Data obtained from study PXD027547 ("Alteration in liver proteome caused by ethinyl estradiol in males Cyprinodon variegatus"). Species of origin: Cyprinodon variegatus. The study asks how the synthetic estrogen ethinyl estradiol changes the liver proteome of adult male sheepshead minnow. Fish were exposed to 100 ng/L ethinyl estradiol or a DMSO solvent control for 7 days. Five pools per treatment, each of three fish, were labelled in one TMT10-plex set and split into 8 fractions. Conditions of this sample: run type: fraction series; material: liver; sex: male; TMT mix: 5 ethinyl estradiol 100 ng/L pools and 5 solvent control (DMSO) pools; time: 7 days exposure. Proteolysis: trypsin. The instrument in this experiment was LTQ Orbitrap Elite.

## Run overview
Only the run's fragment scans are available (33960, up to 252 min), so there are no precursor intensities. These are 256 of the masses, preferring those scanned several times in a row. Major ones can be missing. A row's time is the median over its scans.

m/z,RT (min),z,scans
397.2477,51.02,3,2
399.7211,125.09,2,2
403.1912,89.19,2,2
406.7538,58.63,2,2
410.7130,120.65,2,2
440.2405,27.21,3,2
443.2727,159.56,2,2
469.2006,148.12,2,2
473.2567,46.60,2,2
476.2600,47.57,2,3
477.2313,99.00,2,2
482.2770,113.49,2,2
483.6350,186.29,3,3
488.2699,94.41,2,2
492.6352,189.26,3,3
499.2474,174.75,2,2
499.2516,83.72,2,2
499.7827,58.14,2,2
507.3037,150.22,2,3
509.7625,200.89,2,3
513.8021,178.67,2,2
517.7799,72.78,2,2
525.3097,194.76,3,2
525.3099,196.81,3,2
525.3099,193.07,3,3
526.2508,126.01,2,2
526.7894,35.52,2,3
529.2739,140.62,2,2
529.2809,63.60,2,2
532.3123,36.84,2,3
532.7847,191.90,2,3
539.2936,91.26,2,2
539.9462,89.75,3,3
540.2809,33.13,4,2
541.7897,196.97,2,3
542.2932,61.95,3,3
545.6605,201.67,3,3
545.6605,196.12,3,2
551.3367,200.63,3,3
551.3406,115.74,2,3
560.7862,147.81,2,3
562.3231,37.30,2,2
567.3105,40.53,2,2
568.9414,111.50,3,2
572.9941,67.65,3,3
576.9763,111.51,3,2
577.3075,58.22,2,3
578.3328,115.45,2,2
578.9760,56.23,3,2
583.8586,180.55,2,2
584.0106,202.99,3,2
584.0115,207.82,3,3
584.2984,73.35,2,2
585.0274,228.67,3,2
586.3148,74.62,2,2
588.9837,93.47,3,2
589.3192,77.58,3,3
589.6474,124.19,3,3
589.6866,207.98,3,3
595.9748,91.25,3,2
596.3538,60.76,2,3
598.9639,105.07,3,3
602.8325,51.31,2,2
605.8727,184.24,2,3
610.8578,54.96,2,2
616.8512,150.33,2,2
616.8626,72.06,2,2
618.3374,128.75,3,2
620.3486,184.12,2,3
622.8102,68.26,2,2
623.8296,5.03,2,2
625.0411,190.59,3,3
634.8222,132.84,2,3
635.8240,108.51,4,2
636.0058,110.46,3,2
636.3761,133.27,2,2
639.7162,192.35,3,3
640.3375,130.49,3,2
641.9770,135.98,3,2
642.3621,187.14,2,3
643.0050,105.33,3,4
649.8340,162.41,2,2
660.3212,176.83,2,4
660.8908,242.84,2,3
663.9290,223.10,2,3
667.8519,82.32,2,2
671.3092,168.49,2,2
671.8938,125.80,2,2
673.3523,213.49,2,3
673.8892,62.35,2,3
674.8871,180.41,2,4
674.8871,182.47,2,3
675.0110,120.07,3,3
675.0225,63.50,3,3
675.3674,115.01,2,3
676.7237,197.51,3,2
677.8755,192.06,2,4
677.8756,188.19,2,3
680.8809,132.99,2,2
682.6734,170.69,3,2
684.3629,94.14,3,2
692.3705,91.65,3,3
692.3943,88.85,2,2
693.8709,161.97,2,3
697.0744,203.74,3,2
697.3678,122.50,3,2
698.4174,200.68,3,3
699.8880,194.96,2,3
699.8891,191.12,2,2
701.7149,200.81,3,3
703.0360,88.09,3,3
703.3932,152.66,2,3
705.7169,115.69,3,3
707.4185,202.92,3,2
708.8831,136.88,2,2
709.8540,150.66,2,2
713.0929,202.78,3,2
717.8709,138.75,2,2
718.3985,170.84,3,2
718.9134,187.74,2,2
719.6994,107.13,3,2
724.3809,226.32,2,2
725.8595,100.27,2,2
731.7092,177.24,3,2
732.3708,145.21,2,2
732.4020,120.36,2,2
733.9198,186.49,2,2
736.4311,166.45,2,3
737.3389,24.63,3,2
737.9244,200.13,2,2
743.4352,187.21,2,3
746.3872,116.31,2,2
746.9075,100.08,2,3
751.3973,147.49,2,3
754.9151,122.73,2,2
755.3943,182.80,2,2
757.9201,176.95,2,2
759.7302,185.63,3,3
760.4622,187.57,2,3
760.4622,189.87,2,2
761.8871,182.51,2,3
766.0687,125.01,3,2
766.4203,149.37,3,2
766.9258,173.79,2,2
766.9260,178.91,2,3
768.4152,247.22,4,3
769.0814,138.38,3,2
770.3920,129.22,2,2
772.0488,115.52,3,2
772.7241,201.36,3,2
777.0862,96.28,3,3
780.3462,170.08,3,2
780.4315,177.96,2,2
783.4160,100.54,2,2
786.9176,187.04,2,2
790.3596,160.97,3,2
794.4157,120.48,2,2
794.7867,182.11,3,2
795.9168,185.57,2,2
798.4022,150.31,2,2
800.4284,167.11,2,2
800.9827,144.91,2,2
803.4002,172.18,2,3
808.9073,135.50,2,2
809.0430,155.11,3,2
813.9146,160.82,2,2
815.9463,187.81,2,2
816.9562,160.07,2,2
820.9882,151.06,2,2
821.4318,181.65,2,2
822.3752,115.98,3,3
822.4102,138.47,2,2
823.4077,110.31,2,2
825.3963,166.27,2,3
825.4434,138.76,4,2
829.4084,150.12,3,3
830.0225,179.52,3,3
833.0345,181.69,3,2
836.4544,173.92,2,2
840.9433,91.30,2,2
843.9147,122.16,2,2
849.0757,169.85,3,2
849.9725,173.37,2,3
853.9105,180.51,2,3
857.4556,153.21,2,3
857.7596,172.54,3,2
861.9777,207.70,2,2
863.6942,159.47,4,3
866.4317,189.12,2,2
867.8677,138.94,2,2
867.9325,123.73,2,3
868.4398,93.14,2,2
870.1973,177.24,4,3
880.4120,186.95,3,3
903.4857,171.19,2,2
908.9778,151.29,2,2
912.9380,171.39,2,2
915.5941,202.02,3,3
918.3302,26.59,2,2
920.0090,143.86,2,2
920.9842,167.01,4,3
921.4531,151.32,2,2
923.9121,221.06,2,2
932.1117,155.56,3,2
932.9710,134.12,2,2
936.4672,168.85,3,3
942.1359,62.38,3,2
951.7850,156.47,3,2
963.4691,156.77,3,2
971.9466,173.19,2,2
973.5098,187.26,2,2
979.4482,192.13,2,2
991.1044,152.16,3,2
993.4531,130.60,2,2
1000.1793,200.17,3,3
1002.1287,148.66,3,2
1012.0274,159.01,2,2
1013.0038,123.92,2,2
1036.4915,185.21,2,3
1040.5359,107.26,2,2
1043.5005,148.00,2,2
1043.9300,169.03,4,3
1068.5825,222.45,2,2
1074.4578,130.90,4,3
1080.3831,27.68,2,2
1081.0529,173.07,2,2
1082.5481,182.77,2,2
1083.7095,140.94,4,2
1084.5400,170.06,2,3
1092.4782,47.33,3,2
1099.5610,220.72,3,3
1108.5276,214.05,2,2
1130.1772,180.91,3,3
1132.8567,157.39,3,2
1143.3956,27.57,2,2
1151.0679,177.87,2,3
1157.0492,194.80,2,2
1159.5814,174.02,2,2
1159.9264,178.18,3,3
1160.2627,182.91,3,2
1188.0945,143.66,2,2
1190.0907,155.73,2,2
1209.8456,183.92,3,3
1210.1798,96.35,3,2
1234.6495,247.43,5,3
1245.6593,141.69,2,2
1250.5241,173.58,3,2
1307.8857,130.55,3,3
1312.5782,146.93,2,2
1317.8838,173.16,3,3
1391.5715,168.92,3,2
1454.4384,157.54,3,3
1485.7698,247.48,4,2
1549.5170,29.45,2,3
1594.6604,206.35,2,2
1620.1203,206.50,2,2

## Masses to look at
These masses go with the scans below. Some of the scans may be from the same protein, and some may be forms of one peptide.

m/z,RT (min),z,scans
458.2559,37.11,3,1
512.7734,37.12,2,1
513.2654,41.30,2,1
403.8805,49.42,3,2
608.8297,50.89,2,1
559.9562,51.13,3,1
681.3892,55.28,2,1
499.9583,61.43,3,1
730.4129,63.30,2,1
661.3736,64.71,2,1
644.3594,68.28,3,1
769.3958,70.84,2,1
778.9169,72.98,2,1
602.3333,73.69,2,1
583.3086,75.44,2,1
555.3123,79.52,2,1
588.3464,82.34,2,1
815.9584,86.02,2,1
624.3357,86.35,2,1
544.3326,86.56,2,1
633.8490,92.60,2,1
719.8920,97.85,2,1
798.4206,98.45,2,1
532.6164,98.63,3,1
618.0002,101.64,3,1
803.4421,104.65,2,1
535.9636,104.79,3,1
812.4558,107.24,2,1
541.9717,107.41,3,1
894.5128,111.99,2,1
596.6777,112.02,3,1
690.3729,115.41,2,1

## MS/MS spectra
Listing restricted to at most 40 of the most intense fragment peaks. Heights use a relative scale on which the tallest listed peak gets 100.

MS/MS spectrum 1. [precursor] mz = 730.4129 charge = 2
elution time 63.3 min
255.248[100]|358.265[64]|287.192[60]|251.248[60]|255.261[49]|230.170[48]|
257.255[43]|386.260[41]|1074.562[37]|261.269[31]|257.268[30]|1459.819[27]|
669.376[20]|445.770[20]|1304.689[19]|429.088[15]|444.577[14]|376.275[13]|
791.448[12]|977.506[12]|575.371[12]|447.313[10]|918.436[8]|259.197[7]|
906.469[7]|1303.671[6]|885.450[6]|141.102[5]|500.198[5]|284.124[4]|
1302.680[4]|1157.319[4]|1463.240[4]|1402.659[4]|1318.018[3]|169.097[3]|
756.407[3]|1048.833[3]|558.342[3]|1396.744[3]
Call: [TMT6plex]-GVPADSEQAK[TMT6plex]
Certainty: confident, 99%
Protein: Desmoplakin a (A0A3Q2DHX6)
Explained peaks: y1 at 376.275; y2 at 447.313; y3 at 575.371; y5 at 791.448; y6 at 906.469; y7 at 977.506; y8 at 1074.562; b1 at 287.192; b2 at 386.260; b5 at 669.376; b6 at 756.407; b7 at 885.450; y3-NH3 at 558.342; a1 at 259.197; a2 at 358.265; parent at 1459.819; int. PAD at 284.124; int. PADSE at 500.198; tag ion at 230.170

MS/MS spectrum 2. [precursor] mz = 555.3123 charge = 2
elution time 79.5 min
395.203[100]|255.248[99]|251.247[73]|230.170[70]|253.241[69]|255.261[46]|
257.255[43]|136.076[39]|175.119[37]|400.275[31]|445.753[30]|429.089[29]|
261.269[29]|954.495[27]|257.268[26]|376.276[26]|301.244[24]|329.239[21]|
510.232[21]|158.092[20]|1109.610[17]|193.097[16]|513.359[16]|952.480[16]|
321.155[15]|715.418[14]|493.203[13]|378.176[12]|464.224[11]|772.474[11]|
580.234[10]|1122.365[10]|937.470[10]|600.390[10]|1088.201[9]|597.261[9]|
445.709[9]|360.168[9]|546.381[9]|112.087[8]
Call: [TMT6plex]-VAISN[Deamidated]GYR
Certainty: confident, 99%
Protein: aldose reductase (A0A3Q2FHM3)
Explained peaks: y1 at 175.119; y3 at 395.203; y4 at 510.232; y5 at 597.261; b1 at 329.239; b2 at 400.275; b3 at 513.359; b4 at 600.390; b5 at 715.418; y1-NH3 at 158.092; y2-NH3 at 321.155; y3-NH3 at 378.176; y4-NH3 at 493.203; y5-NH3 at 580.234; a1 at 301.244; parent at 1109.610; imm R-NH3 at 112.087; imm Y at 136.076; tag ion at 230.170

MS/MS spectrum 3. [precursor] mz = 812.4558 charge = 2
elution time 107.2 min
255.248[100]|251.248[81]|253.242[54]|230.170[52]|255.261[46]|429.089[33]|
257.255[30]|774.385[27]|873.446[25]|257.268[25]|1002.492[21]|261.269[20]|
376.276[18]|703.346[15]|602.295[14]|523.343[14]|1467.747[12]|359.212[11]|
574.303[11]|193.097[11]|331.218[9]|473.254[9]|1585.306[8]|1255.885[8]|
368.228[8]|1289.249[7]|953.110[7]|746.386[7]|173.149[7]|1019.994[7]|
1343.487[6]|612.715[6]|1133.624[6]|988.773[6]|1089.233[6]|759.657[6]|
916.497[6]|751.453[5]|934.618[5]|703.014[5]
Call: [TMT6plex]-ENETAVEVFK[TMT6plex]
Certainty: confident, 99%
Protein: GTP-binding protein Rheb (A0A3Q2DLH3)
Explained peaks: y1 at 376.276; y2 at 523.343; y4 at 751.453; b1 at 359.212; b2 at 473.254; b3 at 602.295; b4 at 703.346; b5 at 774.385; b6 at 873.446; b7 at 1002.492; y8-H2O at 1133.624; a1 at 331.218; a3 at 574.303; a5 at 746.386; tag ion at 230.170

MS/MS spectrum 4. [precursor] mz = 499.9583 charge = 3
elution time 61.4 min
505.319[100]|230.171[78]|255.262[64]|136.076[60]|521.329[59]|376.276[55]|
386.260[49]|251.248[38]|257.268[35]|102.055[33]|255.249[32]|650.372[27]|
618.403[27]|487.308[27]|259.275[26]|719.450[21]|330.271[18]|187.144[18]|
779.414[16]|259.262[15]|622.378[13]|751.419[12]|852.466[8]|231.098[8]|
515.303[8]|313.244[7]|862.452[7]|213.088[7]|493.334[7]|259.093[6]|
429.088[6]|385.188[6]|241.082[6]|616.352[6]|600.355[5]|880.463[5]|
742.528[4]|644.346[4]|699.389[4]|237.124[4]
Call: YK[TMT6plex]EETIEK[TMT6plex]
Certainty: confident, 99%
Protein: Ribosomal protein L26 (A0A3Q2CYI7)
Explained peaks: y1 at 376.276; y2 at 505.319; y3 at 618.403; y4 at 719.450; b2 at 521.329; b3 at 650.372; b4 at 779.414; b5 at 880.463; y2-H2O at 487.308; b5-H2O at 862.452; a2 at 493.334; a3 at 622.378; a4 at 751.419; a5 at 852.466; int. ET-H2O at 213.088; int. ET at 231.098; int. EE-H2O at 241.082; int. EE at 259.093; int. K[TMT6plex]EE at 616.352; imm E at 102.055; imm Y at 136.076; tag ion at 230.171

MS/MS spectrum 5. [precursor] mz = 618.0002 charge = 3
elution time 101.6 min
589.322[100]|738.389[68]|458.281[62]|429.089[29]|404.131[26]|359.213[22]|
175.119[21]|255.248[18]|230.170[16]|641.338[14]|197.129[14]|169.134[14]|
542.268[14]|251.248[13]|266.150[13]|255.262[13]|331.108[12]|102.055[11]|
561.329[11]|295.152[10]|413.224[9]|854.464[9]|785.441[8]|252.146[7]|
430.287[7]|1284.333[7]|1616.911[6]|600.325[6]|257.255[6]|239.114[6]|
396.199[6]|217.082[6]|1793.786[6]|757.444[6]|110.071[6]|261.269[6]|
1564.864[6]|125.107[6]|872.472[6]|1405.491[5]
Call: [TMT6plex]-EVMPVSEIPVETHR
Certainty: confident, 99%
Protein: Endoplasmic reticulum transmembrane helix translocase (A0A3Q2FBU2)
Explained peaks: y1 at 175.119; y3 at 413.224; y4 at 542.268; y5 at 641.338; y6 at 738.389; b1 at 359.213; b2 at 458.281; b3 at 589.322; b5 at 785.441; b6 at 872.472; y2-NH3 at 295.152; y3-NH3 at 396.199; b6-H2O at 854.464; a2 at 430.287; a3 at 561.329; a5 at 757.444; int. PV-CO at 169.134; int. PV at 197.129; int. SE at 217.082; int. TH at 239.114; imm E at 102.055; imm H at 110.071; tag ion at 230.170

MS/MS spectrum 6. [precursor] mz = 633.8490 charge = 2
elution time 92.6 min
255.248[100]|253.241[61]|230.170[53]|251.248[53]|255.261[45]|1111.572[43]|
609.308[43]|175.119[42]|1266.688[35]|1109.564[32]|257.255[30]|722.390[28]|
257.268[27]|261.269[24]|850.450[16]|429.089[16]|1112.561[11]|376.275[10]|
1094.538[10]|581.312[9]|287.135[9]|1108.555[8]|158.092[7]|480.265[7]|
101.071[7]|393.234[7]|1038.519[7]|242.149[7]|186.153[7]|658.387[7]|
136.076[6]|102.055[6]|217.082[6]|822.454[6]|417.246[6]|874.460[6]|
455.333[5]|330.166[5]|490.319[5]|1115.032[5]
Call: [TMT6plex]-YSELQLER
Certainty: confident, 98%
Protein: Desmoplakin a (A0A3Q2DHX6)
Explained peaks: y1 at 175.119; y3 at 417.246; y5 at 658.387; y7 at 874.460; b1 at 393.234; b2 at 480.265; b3 at 609.308; b4 at 722.390; b5 at 850.450; y1-NH3 at 158.092; y2-NH3 at 287.135; a3 at 581.312; a5 at 822.454; parent at 1266.688; int. SEL at 330.166; imm Q at 101.071; imm E at 102.055; imm Y at 136.076; tag ion at 230.170

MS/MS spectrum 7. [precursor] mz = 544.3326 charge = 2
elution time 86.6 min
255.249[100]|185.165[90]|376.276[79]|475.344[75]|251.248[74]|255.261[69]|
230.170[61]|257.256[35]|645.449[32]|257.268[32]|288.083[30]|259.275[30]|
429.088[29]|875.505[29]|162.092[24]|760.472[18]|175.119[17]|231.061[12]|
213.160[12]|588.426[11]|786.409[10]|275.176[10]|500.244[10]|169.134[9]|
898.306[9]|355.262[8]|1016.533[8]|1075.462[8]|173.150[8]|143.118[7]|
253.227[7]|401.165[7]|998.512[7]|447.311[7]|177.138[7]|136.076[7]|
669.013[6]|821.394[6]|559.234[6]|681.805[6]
Call: LVDDGLVK[TMT6plex]
Certainty: confident, 99%
Protein: aldose reductase (A0A3Q2FHM3)
Explained peaks: y1 at 376.276; y2 at 475.344; y3 at 588.426; y4 at 645.449; y5 at 760.472; y6 at 875.505; b2 at 213.160; a2 at 185.165; int. DDG at 288.083; int. DDGL at 401.165; tag ion at 230.170

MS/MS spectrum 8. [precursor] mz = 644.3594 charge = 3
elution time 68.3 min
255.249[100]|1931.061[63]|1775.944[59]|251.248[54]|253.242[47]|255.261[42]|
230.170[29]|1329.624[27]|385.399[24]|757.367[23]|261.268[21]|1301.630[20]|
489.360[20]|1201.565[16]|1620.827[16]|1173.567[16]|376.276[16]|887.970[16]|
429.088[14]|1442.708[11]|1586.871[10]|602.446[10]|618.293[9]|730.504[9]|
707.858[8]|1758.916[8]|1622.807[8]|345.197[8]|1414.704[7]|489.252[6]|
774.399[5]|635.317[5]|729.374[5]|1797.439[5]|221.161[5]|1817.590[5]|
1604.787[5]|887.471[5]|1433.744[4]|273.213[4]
Call: [TMT6plex]-DSGERPSNEQIIK[TMT6plex]
Certainty: confident, 99%
Protein: Mitochondrial proton/calcium exchanger protein (A0A3Q2CFZ5)
Explained peaks: y1 at 376.276; y2 at 489.360; y3 at 602.446; y4 at 730.504; y12 at 1586.871; b1 at 345.197; b3 at 489.252; b4 at 618.293; b5 at 774.399; b9 at 1201.565; b10 at 1329.624; b11 at 1442.708; b5-NH3 at 757.367; a9 at 1173.567; a10 at 1301.630; parent at 1931.061; tag ion at 230.170

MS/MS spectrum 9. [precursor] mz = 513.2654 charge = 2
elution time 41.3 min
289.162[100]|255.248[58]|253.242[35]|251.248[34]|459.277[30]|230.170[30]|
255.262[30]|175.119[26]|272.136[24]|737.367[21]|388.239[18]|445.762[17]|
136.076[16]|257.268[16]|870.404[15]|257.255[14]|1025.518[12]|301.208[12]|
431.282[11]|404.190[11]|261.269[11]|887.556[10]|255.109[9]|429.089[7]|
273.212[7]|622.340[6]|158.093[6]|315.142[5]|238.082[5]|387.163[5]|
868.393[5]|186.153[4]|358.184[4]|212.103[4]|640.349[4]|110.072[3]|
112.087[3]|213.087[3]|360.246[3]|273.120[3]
Call: [TMT6plex]-ASAYN[Deamidated]NR
Certainty: confident, 99%
Protein: Tetratricopeptide repeat protein 36 (A0A3Q2FQW4)
Explained peaks: y1 at 175.119; y2 at 289.162; y3 at 404.190; b1 at 301.208; b2 at 388.239; b3 at 459.277; b4 at 622.340; b5 at 737.367; y1-NH3 at 158.093; y2-NH3 at 272.136; y3-NH3 at 387.163; a1 at 273.212; a2 at 360.246; a3 at 431.282; parent at 1025.518; imm R-NH3 at 112.087; imm Y at 136.076; tag ion at 230.170

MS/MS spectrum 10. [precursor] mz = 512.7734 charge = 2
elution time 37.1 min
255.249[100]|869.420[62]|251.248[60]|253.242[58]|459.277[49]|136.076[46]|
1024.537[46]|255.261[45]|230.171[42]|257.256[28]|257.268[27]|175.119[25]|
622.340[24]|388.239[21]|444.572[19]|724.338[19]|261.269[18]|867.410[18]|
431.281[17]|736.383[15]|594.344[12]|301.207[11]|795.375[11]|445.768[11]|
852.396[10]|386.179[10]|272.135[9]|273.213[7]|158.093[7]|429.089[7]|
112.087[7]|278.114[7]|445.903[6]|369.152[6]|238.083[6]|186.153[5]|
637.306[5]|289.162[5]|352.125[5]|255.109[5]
Against scan 9, this peptide measures about 0.98 Da lighter. Recurring here: scan 9's b1, b2, b3, b4, y1 and y2. Moved by the same mass: scan 9's b5 to 736.383.
Call: [TMT6plex]-ASAYNNR
Certainty: confident, 99%
Protein: Tetratricopeptide repeat protein 36 (A0A3Q2FQW4)
Explained peaks: y1 at 175.119; y2 at 289.162; y5 at 637.306; y6 at 724.338; b1 at 301.207; b2 at 388.239; b3 at 459.277; b4 at 622.340; b5 at 736.383; y1-NH3 at 158.093; y2-NH3 at 272.135; y3-NH3 at 386.179; a1 at 273.213; a3 at 431.281; a4 at 594.344; parent at 1024.537; imm R-NH3 at 112.087; imm Y at 136.076; tag ion at 230.171

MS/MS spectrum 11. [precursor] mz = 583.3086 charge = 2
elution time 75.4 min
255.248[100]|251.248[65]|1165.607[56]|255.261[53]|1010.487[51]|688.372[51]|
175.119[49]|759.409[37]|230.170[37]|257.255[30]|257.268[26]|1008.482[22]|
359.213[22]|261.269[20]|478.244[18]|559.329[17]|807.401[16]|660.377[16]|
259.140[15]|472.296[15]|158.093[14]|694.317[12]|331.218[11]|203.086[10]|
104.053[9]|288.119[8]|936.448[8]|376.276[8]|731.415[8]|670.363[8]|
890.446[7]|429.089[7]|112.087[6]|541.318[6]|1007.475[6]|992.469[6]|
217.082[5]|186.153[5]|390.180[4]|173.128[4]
Call: [TMT6plex]-ELSEAMTR
Certainty: confident, 99%
Protein: Glycine--tRNA ligase (A0A3Q2CK21)
Explained peaks: y1 at 175.119; y4 at 478.244; y6 at 694.317; y7 at 807.401; b1 at 359.213; b2 at 472.296; b3 at 559.329; b4 at 688.372; b5 at 759.409; b6 at 890.446; y1-NH3 at 158.093; y2-NH3 at 259.140; y3-NH3 at 390.180; b3-H2O at 541.318; b4-H2O at 670.363; a1 at 331.218; a4 at 660.377; a5 at 731.415; parent at 1165.607; int. SEA at 288.119; imm M at 104.053; imm R-NH3 at 112.087; tag ion at 230.170

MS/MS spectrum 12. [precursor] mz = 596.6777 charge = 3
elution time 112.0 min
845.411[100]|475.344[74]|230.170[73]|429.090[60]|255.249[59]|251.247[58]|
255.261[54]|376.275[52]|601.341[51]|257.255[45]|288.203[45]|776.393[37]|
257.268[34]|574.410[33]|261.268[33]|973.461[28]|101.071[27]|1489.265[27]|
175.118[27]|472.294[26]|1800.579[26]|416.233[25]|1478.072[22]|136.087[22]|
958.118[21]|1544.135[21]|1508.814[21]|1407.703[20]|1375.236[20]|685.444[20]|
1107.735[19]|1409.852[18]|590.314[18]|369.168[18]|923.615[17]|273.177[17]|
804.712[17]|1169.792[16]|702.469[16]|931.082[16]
Call: [TMT6plex]-ELEEDQIQVVK[TMT6plex]
Certainty: confident, 99%
Protein: Endoplasmic reticulum transmembrane helix translocase (A0A3Q2FBU2)
Explained peaks: y1 at 376.275; y2 at 475.344; y3 at 574.410; y4 at 702.469; b2 at 472.294; b3 at 601.341; b5 at 845.411; b6 at 973.461; y4-NH3 at 685.444; imm Q at 101.071; tag ion at 230.170

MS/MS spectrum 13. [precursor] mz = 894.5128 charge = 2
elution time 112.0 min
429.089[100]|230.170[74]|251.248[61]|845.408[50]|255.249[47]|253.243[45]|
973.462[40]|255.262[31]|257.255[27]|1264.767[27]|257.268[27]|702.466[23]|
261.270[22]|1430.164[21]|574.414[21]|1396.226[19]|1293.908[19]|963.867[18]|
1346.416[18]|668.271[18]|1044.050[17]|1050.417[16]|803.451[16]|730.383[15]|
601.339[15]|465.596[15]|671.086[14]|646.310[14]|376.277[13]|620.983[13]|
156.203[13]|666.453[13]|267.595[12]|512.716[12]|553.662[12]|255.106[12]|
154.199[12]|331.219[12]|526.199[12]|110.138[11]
The same neutral mass as scan 12, at another charge and at about the same time. The peaks in common include scan 12's b3, b5, b6, y1, y3 and y4.
Call: [TMT6plex]-ELEEDQIQVVK[TMT6plex]
Certainty: confident, 99%
Protein: Endoplasmic reticulum transmembrane helix translocase (A0A3Q2FBU2)
Explained peaks: y1 at 376.277; y3 at 574.414; y4 at 702.466; b3 at 601.339; b4 at 730.383; b5 at 845.408; b6 at 973.462; a1 at 331.219; tag ion at 230.170

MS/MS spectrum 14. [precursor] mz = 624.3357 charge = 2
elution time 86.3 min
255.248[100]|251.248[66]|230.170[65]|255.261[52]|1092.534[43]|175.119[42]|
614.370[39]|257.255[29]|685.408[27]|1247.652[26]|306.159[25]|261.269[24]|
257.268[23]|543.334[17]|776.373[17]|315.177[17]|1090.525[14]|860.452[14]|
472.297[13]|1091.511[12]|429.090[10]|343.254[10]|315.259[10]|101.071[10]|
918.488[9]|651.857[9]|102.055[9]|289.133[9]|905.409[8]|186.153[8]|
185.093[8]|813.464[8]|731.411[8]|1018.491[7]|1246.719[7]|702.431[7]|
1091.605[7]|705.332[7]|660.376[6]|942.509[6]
Call: [TMT6plex]-LEAAAQEMR
Certainty: confident, 99%
Protein: Peroxisomal trans-2-enoyl-CoA reductase (A0A3Q2E876)
Explained peaks: y1 at 175.119; y2 at 306.159; y6 at 705.332; y7 at 776.373; y8 at 905.409; b1 at 343.254; b2 at 472.297; b3 at 543.334; b4 at 614.370; b5 at 685.408; b6 at 813.464; b7 at 942.509; y2-NH3 at 289.133; a1 at 315.259; imm Q at 101.071; imm E at 102.055; tag ion at 230.170

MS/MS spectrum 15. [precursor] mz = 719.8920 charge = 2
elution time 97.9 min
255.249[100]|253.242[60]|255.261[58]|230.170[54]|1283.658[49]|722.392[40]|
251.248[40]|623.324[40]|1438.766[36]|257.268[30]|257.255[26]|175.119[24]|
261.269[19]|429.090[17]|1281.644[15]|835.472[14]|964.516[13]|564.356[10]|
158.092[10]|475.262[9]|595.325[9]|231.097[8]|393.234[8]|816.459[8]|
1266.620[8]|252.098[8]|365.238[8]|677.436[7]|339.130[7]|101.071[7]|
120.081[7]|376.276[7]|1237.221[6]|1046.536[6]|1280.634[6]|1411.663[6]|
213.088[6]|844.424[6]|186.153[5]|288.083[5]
Call: [TMT6plex]-YTEVLEQTAR
Certainty: confident, 99%
Protein: Arylsulfatase H (A0A3Q2DDH5)
Explained peaks: y1 at 175.119; y4 at 475.262; y7 at 816.459; b1 at 393.234; b3 at 623.324; b4 at 722.392; b5 at 835.472; b6 at 964.516; y1-NH3 at 158.092; a1 at 365.238; a3 at 595.325; parent at 1438.766; imm Q at 101.071; tag ion at 230.170

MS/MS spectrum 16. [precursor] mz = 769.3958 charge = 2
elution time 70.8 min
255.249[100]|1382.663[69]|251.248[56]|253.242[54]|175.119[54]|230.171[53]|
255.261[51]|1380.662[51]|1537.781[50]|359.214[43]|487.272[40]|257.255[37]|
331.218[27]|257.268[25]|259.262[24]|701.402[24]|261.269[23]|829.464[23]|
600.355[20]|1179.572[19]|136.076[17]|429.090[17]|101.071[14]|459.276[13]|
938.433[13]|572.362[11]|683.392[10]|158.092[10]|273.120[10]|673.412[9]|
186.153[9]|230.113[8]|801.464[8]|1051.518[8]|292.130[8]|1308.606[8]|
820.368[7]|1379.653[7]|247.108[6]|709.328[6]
Call: [TMT6plex]-EQLTQYQQDR
Certainty: confident, 99%
Protein: Desmoplakin a (A0A3Q2DHX6)
Explained peaks: y1 at 175.119; y5 at 709.328; y7 at 938.433; y8 at 1051.518; y9 at 1179.572; b1 at 359.214; b2 at 487.272; b3 at 600.355; b4 at 701.402; b5 at 829.464; y1-NH3 at 158.092; y2-NH3 at 273.120; b4-H2O at 683.392; a1 at 331.218; a2 at 459.276; a3 at 572.362; a4 at 673.412; a5 at 801.464; parent at 1537.781; imm Q at 101.071; imm Y at 136.076; tag ion at 230.171

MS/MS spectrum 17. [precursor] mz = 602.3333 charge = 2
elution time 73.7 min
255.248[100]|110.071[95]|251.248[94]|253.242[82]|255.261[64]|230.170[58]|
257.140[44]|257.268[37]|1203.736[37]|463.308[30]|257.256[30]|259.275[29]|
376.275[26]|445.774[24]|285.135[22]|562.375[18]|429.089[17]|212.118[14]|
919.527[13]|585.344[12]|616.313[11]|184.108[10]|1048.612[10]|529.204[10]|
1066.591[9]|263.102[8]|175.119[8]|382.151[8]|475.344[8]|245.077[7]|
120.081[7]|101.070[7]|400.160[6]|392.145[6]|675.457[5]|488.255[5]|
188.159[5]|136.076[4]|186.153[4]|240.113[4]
Call: HFDELVSK[TMT6plex]
Certainty: confident, 99%
Protein: UDP-glucuronosyltransferase (A0A3Q2DCU6)
Explained peaks: y1 at 376.275; y2 at 463.308; y3 at 562.375; y4 at 675.457; y6 at 919.527; y7 at 1066.591; b2 at 285.135; b3 at 400.160; b4 at 529.204; b3-H2O at 382.151; a2 at 257.140; int. FDE at 392.145; imm H at 110.071; imm F at 120.081; tag ion at 230.170

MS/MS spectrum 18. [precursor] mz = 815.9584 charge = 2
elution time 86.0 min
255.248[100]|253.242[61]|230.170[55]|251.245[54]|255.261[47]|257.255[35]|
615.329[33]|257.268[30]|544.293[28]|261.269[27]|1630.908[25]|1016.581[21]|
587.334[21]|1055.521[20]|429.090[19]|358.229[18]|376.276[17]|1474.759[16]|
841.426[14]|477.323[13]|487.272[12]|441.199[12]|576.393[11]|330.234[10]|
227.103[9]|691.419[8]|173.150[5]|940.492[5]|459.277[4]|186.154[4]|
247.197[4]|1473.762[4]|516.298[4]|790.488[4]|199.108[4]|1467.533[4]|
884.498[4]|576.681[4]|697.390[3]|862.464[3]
Call: [TMT6plex]-QEGAPEVDVTK[TMT6plex]
Certainty: confident, 99%
Protein: Glycine--tRNA ligase (A0A3Q2CK21)
Explained peaks: y1 at 376.276; y2 at 477.323; y3 at 576.393; y4 at 691.419; y5 at 790.488; y7 at 1016.581; b1 at 358.229; b2 at 487.272; b3 at 544.293; b4 at 615.329; b6 at 841.426; b7 at 940.492; b8 at 1055.521; a1 at 330.234; a2 at 459.277; a3 at 516.298; a4 at 587.334; parent at 1630.908; int. PEVD at 441.199; tag ion at 230.170

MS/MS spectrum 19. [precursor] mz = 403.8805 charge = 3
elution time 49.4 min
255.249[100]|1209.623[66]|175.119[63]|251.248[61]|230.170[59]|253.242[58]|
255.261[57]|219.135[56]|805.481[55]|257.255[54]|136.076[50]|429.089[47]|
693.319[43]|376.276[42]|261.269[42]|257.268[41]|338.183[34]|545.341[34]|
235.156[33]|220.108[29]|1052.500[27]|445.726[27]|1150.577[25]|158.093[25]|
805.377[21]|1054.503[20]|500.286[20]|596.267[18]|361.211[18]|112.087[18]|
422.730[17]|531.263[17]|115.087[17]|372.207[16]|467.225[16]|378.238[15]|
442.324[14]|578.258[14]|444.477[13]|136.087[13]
Call: [TMT6plex]-MRPEEYR
Certainty: confident, 98%
Protein: Desmoplakin a (A0A3Q2DHX6)
Explained peaks: y1 at 175.119; y2 at 338.183; y3 at 467.225; y4 at 596.267; y5 at 693.319; b1 at 361.211; b4 2+ at 372.207; y1-NH3 at 158.093; y4-H2O at 578.258; b2-NH3 at 500.286; parent at 1209.623; imm R-NH3 at 112.087; imm Y at 136.076; tag ion at 230.170

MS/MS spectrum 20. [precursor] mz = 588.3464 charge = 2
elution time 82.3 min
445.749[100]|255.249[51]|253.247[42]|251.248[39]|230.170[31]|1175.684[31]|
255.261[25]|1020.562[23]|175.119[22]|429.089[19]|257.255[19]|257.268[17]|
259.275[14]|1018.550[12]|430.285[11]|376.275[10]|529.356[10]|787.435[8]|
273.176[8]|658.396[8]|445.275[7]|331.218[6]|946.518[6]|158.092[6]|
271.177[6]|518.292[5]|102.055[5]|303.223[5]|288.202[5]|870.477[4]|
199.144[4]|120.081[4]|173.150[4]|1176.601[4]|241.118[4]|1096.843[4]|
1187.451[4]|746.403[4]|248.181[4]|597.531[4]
Call: [TMT6plex]-TVVEETLR
Certainty: fairly confident, 95%
Protein: Plectin a (A0A3Q2EA17)
Explained peaks: y1 at 175.119; y2 at 288.202; y4 at 518.292; y6 at 746.403; b1 at 331.218; b2 at 430.285; b3 at 529.356; b4 at 658.396; b5 at 787.435; y1-NH3 at 158.092; y2-NH3 at 271.177; b6-H2O at 870.477; a1 at 303.223; parent at 1175.684; imm E at 102.055; tag ion at 230.170

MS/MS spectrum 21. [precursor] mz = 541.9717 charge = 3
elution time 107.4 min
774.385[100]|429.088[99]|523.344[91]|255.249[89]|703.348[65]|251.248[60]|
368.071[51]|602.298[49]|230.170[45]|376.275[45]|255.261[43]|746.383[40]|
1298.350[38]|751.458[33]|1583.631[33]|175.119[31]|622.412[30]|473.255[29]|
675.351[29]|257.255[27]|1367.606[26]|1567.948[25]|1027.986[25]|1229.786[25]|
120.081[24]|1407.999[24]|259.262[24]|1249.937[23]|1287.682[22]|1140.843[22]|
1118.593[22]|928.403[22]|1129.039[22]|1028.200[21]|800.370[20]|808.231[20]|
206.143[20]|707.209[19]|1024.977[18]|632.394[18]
Same neutral mass as scan 3, at another charge and at about the same time. Shared peaks include scan 3's b2, b3, b4, b5, y1, y2 and y4.
Call: [TMT6plex]-ENETAVEVFK[TMT6plex]
Certainty: confident, 99%
Protein: GTP-binding protein Rheb (A0A3Q2DLH3)
Explained peaks: y1 at 376.275; y2 at 523.344; y3 at 622.412; y4 at 751.458; b2 at 473.255; b3 at 602.298; b4 at 703.348; b5 at 774.385; a4 at 675.351; a5 at 746.383; imm F at 120.081; tag ion at 230.170

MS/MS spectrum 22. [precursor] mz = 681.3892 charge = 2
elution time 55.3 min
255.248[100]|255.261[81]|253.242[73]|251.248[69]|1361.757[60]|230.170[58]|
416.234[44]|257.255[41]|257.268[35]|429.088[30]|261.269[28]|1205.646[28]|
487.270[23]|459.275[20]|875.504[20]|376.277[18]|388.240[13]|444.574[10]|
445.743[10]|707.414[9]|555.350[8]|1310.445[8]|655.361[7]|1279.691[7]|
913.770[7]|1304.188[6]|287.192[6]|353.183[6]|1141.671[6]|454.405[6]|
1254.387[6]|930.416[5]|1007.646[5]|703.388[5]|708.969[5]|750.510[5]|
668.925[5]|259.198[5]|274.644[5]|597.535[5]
Call: [TMT6plex]-GEAPATTEK[TMT6plex]
Certainty: leaning, 70%
Not ruled out: other (doubtful, 30%)
Protein: Plectin a (A0A3Q2EA17), if the peptide is right
Explained peaks: y1 at 376.277; y4 at 707.414; y6 at 875.504; b1 at 287.192; b2 at 416.234; b3 at 487.270; b5 at 655.361; a1 at 259.198; a2 at 388.240; a3 at 459.275; tag ion at 230.170

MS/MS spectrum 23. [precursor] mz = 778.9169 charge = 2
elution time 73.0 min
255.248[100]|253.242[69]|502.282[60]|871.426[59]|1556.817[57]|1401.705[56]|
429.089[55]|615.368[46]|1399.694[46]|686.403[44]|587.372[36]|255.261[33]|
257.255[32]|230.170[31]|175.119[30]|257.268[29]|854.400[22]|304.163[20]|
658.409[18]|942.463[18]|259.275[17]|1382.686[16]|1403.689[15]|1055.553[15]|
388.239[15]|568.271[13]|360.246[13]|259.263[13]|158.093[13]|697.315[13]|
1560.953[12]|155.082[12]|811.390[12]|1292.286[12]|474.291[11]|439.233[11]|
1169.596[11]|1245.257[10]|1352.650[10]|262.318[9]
Call: [TMT6plex]-GTNLAPGVGQEER
Certainty: confident, 99%
Protein: G kinase anchoring protein 1 (A0A3Q2CII1)
Explained peaks: y1 at 175.119; y2 at 304.163; y8 at 871.426; y9 at 942.463; y10 at 1055.553; y11 at 1169.596; b2 at 388.239; b3 at 502.282; b4 at 615.368; b5 at 686.403; y1-NH3 at 158.093; y8-NH3 at 854.400; a2 at 360.246; a3 at 474.291; a4 at 587.372; a5 at 658.409; parent at 1556.817; int. PGVGQ at 439.233; int. PGVGQE at 568.271; tag ion at 230.170

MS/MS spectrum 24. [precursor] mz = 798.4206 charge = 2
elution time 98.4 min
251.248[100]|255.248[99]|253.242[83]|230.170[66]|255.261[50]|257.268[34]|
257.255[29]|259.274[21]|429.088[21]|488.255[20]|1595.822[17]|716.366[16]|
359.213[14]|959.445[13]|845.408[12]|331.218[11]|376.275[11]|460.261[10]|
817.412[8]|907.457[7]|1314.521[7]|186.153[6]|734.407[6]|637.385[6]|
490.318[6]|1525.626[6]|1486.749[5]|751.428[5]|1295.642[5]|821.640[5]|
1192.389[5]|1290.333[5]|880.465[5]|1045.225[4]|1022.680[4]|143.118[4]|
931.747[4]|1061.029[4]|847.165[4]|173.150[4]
Call: [TMT6plex]-EELDENFNK[TMT6plex]
Certainty: confident, 99%
Protein: UDP-glucuronosyltransferase (A0A3Q2DCU6)
Explained peaks: y1 at 376.275; y2 at 490.318; y3 at 637.385; y4 at 751.428; y5 at 880.465; b1 at 359.213; b2 at 488.255; b4 at 716.366; b5 at 845.408; b6 at 959.445; y4-NH3 at 734.407; a1 at 331.218; a2 at 460.261; a5 at 817.412; parent at 1595.822; tag ion at 230.170

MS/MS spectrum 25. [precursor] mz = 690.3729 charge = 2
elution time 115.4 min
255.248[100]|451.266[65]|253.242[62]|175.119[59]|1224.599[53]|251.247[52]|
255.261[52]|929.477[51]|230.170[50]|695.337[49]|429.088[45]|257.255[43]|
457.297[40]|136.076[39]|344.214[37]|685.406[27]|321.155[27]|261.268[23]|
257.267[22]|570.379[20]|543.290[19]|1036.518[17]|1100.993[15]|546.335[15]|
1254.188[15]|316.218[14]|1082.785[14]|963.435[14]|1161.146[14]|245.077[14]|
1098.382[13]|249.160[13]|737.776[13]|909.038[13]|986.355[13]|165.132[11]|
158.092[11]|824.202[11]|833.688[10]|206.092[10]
Call: [TMT6plex]-NLIDEDLYR
Certainty: confident, 99%
Protein: Desmoplakin a (A0A3Q2DHX6)
Explained peaks: y1 at 175.119; y3 at 451.266; y5 at 695.337; b1 at 344.214; b2 at 457.297; b3 at 570.379; b4 at 685.406; b6 at 929.477; y1-NH3 at 158.092; y2-NH3 at 321.155; a1 at 316.218; imm Y at 136.076; tag ion at 230.170

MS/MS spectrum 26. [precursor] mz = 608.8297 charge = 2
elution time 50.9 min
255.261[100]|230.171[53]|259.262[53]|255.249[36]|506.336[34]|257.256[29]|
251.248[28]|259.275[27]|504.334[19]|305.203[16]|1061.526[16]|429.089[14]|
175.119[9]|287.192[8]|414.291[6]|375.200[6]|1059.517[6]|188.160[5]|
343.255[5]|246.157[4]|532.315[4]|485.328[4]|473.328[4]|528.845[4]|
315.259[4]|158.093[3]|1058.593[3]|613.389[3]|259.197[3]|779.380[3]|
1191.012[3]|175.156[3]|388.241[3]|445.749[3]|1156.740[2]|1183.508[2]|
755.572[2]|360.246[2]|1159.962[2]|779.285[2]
Call: [TMT6plex]-LAAQNDEAR
Certainty: fairly confident, 90%
Protein: Tetratricopeptide repeat protein 36 (A0A3Q2FQW4)
Explained peaks: y1 at 175.119; y2 at 246.157; y3 at 375.200; b1 at 343.255; b2 at 414.291; b3 at 485.328; b4 at 613.389; y1-NH3 at 158.093; a1 at 315.259; tag ion at 230.171

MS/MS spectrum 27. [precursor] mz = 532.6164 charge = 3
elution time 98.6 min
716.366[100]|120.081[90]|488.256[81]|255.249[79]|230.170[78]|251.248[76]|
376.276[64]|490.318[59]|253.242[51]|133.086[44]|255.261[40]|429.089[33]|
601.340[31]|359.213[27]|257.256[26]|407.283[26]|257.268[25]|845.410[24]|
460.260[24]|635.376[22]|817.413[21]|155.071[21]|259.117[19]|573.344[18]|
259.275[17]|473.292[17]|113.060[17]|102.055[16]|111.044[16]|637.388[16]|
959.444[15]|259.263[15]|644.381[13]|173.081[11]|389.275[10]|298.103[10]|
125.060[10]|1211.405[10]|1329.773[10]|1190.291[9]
The same neutral mass as scan 24, in a different charge state and at about the same time. Recurring here: that scan's b1, b2, b4, b5, b6, y1, y2 and y3.
Call: [TMT6plex]-EELDENFNK[TMT6plex]
Certainty: confident, 99%
Protein: UDP-glucuronosyltransferase (A0A3Q2DCU6)
Explained peaks: y1 at 376.276; y2 at 490.318; y3 at 637.388; b1 at 359.213; b2 at 488.256; b3 at 601.340; b4 at 716.366; b5 at 845.410; b6 at 959.444; y2-NH3 at 473.292; a2 at 460.260; a3 at 573.344; a5 at 817.413; imm E at 102.055; imm F at 120.081; tag ion at 230.170

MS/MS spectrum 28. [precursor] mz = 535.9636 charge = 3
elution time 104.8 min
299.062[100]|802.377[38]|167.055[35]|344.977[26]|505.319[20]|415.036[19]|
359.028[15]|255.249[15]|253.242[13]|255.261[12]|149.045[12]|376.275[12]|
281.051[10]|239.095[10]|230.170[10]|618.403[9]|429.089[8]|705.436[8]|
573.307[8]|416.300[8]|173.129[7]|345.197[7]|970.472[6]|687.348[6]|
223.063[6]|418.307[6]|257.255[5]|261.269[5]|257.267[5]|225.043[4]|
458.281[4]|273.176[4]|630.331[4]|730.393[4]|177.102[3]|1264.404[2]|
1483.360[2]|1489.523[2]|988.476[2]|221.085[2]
Call: [TMT6plex]-DIDGGDVSLEK[TMT6plex]
Certainty: confident, 99%
Protein: phospholipid-hydroperoxide glutathione peroxidase (A0A3Q2DD15)
Explained peaks: y1 at 376.275; y2 at 505.319; y3 at 618.403; y4 at 705.436; b1 at 345.197; b2 at 458.281; b3 at 573.307; b4 at 630.331; b5 at 687.348; b6 at 802.377; b8 at 988.476; b8-H2O at 970.472; tag ion at 230.170

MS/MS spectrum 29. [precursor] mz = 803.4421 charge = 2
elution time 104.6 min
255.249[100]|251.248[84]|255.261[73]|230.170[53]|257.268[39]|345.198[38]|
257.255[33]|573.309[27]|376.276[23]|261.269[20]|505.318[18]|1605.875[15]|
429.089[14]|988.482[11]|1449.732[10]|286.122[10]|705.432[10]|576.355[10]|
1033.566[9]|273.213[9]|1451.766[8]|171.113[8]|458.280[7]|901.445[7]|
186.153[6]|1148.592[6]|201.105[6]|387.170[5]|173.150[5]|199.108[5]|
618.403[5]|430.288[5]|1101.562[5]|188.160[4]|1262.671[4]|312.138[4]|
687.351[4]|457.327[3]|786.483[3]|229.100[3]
The same neutral mass as scan 28, in a different charge state and at about the same time. Recurring here: that scan's b2, b3, b5, b8, y1, y2, y3 and y4.
Call: [TMT6plex]-DIDGGDVSLEK[TMT6plex]
Certainty: confident, 99%
Protein: phospholipid-hydroperoxide glutathione peroxidase (A0A3Q2DD15)
Explained peaks: y1 at 376.276; y2 at 505.318; y3 at 618.403; y4 at 705.432; y8 at 1033.566; y9 at 1148.592; b1 at 345.198; b2 at 458.280; b3 at 573.309; b5 at 687.351; b7 at 901.445; b8 at 988.482; b9 at 1101.562; a2 at 430.288; parent at 1605.875; tag ion at 230.170

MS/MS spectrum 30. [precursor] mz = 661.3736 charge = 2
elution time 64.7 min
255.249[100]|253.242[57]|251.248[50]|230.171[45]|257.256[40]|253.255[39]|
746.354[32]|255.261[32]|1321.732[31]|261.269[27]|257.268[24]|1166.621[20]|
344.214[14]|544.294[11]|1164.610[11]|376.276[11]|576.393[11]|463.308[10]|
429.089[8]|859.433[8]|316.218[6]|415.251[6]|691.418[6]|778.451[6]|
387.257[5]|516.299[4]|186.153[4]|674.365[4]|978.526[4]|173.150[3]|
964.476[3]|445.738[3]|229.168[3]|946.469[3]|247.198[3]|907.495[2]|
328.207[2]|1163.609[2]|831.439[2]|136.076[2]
Call: [TMT6plex]-NAESDISK[TMT6plex]
Certainty: confident, 99%
Protein: Desmoplakin a (A0A3Q2DHX6)
Explained peaks: y1 at 376.276; y2 at 463.308; y3 at 576.393; y4 at 691.418; y5 at 778.451; y6 at 907.495; y7 at 978.526; b1 at 344.214; b2 at 415.251; b3 at 544.294; b5 at 746.354; b6 at 859.433; b7 at 946.469; y6-NH3 2+ at 445.738; a1 at 316.218; a2 at 387.257; a3 at 516.299; a6 at 831.439; parent at 1321.732; tag ion at 230.171

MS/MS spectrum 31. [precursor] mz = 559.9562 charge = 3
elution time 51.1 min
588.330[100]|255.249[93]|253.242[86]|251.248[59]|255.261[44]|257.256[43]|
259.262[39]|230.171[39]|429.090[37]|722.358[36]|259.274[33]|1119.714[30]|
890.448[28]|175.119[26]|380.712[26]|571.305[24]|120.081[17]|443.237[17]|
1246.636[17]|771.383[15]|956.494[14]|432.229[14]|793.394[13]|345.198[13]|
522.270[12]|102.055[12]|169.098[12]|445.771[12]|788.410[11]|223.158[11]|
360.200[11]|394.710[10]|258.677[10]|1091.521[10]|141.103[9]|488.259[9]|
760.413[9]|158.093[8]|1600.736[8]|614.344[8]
Call: [TMT6plex]-RSDAEPASFQANR
Certainty: confident, 99%
Protein: Mitochondrial proton/calcium exchanger protein (A0A3Q2CFZ5)
Explained peaks: y1 at 175.119; y3 at 360.200; y4 at 488.259; y6 at 722.358; y7 at 793.394; y8 at 890.448; b3 at 588.330; b5 at 788.410; b5 2+ at 394.710; b6 2+ at 443.237; b7 at 956.494; b8 2+ at 522.270; y1-NH3 at 158.093; b3-NH3 at 571.305; b5-NH3 at 771.383; a5 at 760.413; imm E at 102.055; imm F at 120.081; tag ion at 230.171

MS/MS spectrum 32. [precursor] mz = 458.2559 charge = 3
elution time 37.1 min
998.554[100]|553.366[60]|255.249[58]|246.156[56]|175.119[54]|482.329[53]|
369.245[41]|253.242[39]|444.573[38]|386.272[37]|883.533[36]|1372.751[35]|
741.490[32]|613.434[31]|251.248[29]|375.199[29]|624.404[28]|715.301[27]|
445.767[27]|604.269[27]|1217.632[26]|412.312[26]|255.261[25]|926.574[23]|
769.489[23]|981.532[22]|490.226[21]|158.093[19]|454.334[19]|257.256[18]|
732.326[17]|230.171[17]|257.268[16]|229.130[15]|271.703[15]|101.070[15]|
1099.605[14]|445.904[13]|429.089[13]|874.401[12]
Relative to scan 26, the neutral mass is about 156.10 Da heavier. Recurring here: scan 26's y1, y2 and y3. Moved by the same mass: that scan's b4 to 769.489 (b5 here).
Call: [TMT6plex]-RLAAQNDEAR
Certainty: confident, 99%
Protein: Tetratricopeptide repeat protein 36 (A0A3Q2FQW4)
Explained peaks: y1 at 175.119; y2 at 246.156; y3 at 375.199; y4 at 490.226; y5 at 604.269; y6 at 732.326; y8 at 874.401; b1 at 386.272; b5 at 769.489; b6 at 883.533; b7 at 998.554; y1-NH3 at 158.093; y2-NH3 at 229.130; y6-NH3 at 715.301; b2-NH3 at 482.329; b3-NH3 at 553.366; b4-NH3 at 624.404; b7-NH3 at 981.532; a5 at 741.490; parent at 1372.751; imm Q at 101.070; tag ion at 230.171

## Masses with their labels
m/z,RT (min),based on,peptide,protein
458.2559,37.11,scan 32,[TMT6plex]-RLAAQNDEAR,Tetratricopeptide repeat protein 36 (A0A3Q2FQW4)
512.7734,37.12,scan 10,[TMT6plex]-ASAYNNR,Tetratricopeptide repeat protein 36 (A0A3Q2FQW4)
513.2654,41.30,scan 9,[TMT6plex]-ASAYN[Deamidated]NR,Tetratricopeptide repeat protein 36 (A0A3Q2FQW4)
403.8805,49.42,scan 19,[TMT6plex]-MRPEEYR,Desmoplakin a (A0A3Q2DHX6)
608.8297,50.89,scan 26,[TMT6plex]-LAAQNDEAR,Tetratricopeptide repeat protein 36 (A0A3Q2FQW4)
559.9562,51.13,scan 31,[TMT6plex]-RSDAEPASFQANR,Mitochondrial proton/calcium exchanger protein (A0A3Q2CFZ5)
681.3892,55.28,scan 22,[TMT6plex]-GEAPATTEK[TMT6plex] (uncertain),"Plectin a (A0A3Q2EA17), if the peptide is right"
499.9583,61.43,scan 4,YK[TMT6plex]EETIEK[TMT6plex],Ribosomal protein L26 (A0A3Q2CYI7)
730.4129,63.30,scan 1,[TMT6plex]-GVPADSEQAK[TMT6plex],Desmoplakin a (A0A3Q2DHX6)
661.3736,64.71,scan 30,[TMT6plex]-NAESDISK[TMT6plex],Desmoplakin a (A0A3Q2DHX6)
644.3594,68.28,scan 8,[TMT6plex]-DSGERPSNEQIIK[TMT6plex],Mitochondrial proton/calcium exchanger protein (A0A3Q2CFZ5)
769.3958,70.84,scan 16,[TMT6plex]-EQLTQYQQDR,Desmoplakin a (A0A3Q2DHX6)
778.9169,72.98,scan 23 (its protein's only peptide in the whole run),[TMT6plex]-GTNLAPGVGQEER,G kinase anchoring protein 1 (A0A3Q2CII1) (rests on one peptide)
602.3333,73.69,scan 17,HFDELVSK[TMT6plex],UDP-glucuronosyltransferase (A0A3Q2DCU6)
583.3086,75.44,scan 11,[TMT6plex]-ELSEAMTR,Glycine--tRNA ligase (A0A3Q2CK21)
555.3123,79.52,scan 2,[TMT6plex]-VAISN[Deamidated]GYR,aldose reductase (A0A3Q2FHM3)
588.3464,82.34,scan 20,[TMT6plex]-TVVEETLR,Plectin a (A0A3Q2EA17)
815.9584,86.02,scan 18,[TMT6plex]-QEGAPEVDVTK[TMT6plex],Glycine--tRNA ligase (A0A3Q2CK21)
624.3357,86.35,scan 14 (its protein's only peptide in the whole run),[TMT6plex]-LEAAAQEMR,Peroxisomal trans-2-enoyl-CoA reductase (A0A3Q2E876) (rests on one peptide)
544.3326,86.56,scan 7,LVDDGLVK[TMT6plex],aldose reductase (A0A3Q2FHM3)
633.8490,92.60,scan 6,[TMT6plex]-YSELQLER,Desmoplakin a (A0A3Q2DHX6)
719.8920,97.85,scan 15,[TMT6plex]-YTEVLEQTAR,Arylsulfatase H (A0A3Q2DDH5)
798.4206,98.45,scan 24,[TMT6plex]-EELDENFNK[TMT6plex],UDP-glucuronosyltransferase (A0A3Q2DCU6)
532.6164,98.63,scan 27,[TMT6plex]-EELDENFNK[TMT6plex],UDP-glucuronosyltransferase (A0A3Q2DCU6)
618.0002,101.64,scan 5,[TMT6plex]-EVMPVSEIPVETHR,Endoplasmic reticulum transmembrane helix translocase (A0A3Q2FBU2)
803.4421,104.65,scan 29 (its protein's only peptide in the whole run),[TMT6plex]-DIDGGDVSLEK[TMT6plex],phospholipid-hydroperoxide glutathione peroxidase (A0A3Q2DD15) (rests on one peptide)
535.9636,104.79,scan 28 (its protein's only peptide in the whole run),[TMT6plex]-DIDGGDVSLEK[TMT6plex],phospholipid-hydroperoxide glutathione peroxidase (A0A3Q2DD15) (rests on one peptide)
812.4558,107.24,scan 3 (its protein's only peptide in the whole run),[TMT6plex]-ENETAVEVFK[TMT6plex],GTP-binding protein Rheb (A0A3Q2DLH3) (rests on one peptide)
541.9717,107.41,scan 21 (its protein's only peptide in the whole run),[TMT6plex]-ENETAVEVFK[TMT6plex],GTP-binding protein Rheb (A0A3Q2DLH3) (rests on one peptide)
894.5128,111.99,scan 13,[TMT6plex]-ELEEDQIQVVK[TMT6plex],Endoplasmic reticulum transmembrane helix translocase (A0A3Q2FBU2)
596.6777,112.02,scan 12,[TMT6plex]-ELEEDQIQVVK[TMT6plex],Endoplasmic reticulum transmembrane helix translocase (A0A3Q2FBU2)
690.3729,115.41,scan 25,[TMT6plex]-NLIDEDLYR,Desmoplakin a (A0A3Q2DHX6)

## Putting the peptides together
- Scans 1, 6, 16, 19, 25 and 30: 6 peptides of Desmoplakin a (A0A3Q2DHX6). These scans cover residues 570-576, 728-737, 883-892, 1184-1191, 1203-1210 and 1550-1558 of its 2255 residues.
- Scans 2 and 7: 2 peptides of aldose reductase (A0A3Q2FHM3). These scans cover residues 34-41 and 148-155 of its 316 residues.
- Scans 5, 12 and 13: 2 peptides of Endoplasmic reticulum transmembrane helix translocase (A0A3Q2FBU2). These scans cover residues 548-561 and 938-948 of its 1202 residues.
- Scans 8 and 31: 2 peptides of Mitochondrial proton/calcium exchanger protein (A0A3Q2CFZ5). These scans cover residues 181-193 and 395-407 of its 637 residues.
- Scans 9, 10, 26 and 32: 3 peptides of Tetratricopeptide repeat protein 36 (A0A3Q2FQW4). These scans cover residues 81-87 and 130-139 of its 187 residues.
- Scans 11 and 18: 2 peptides of Glycine--tRNA ligase (A0A3Q2CK21). These scans cover residues 95-105 and 645-652 of its 751 residues.
- Scans 17, 24 and 27: 2 peptides of UDP-glucuronosyltransferase (A0A3Q2DCU6). These scans cover residues 85-93 and 228-235 of its 527 residues.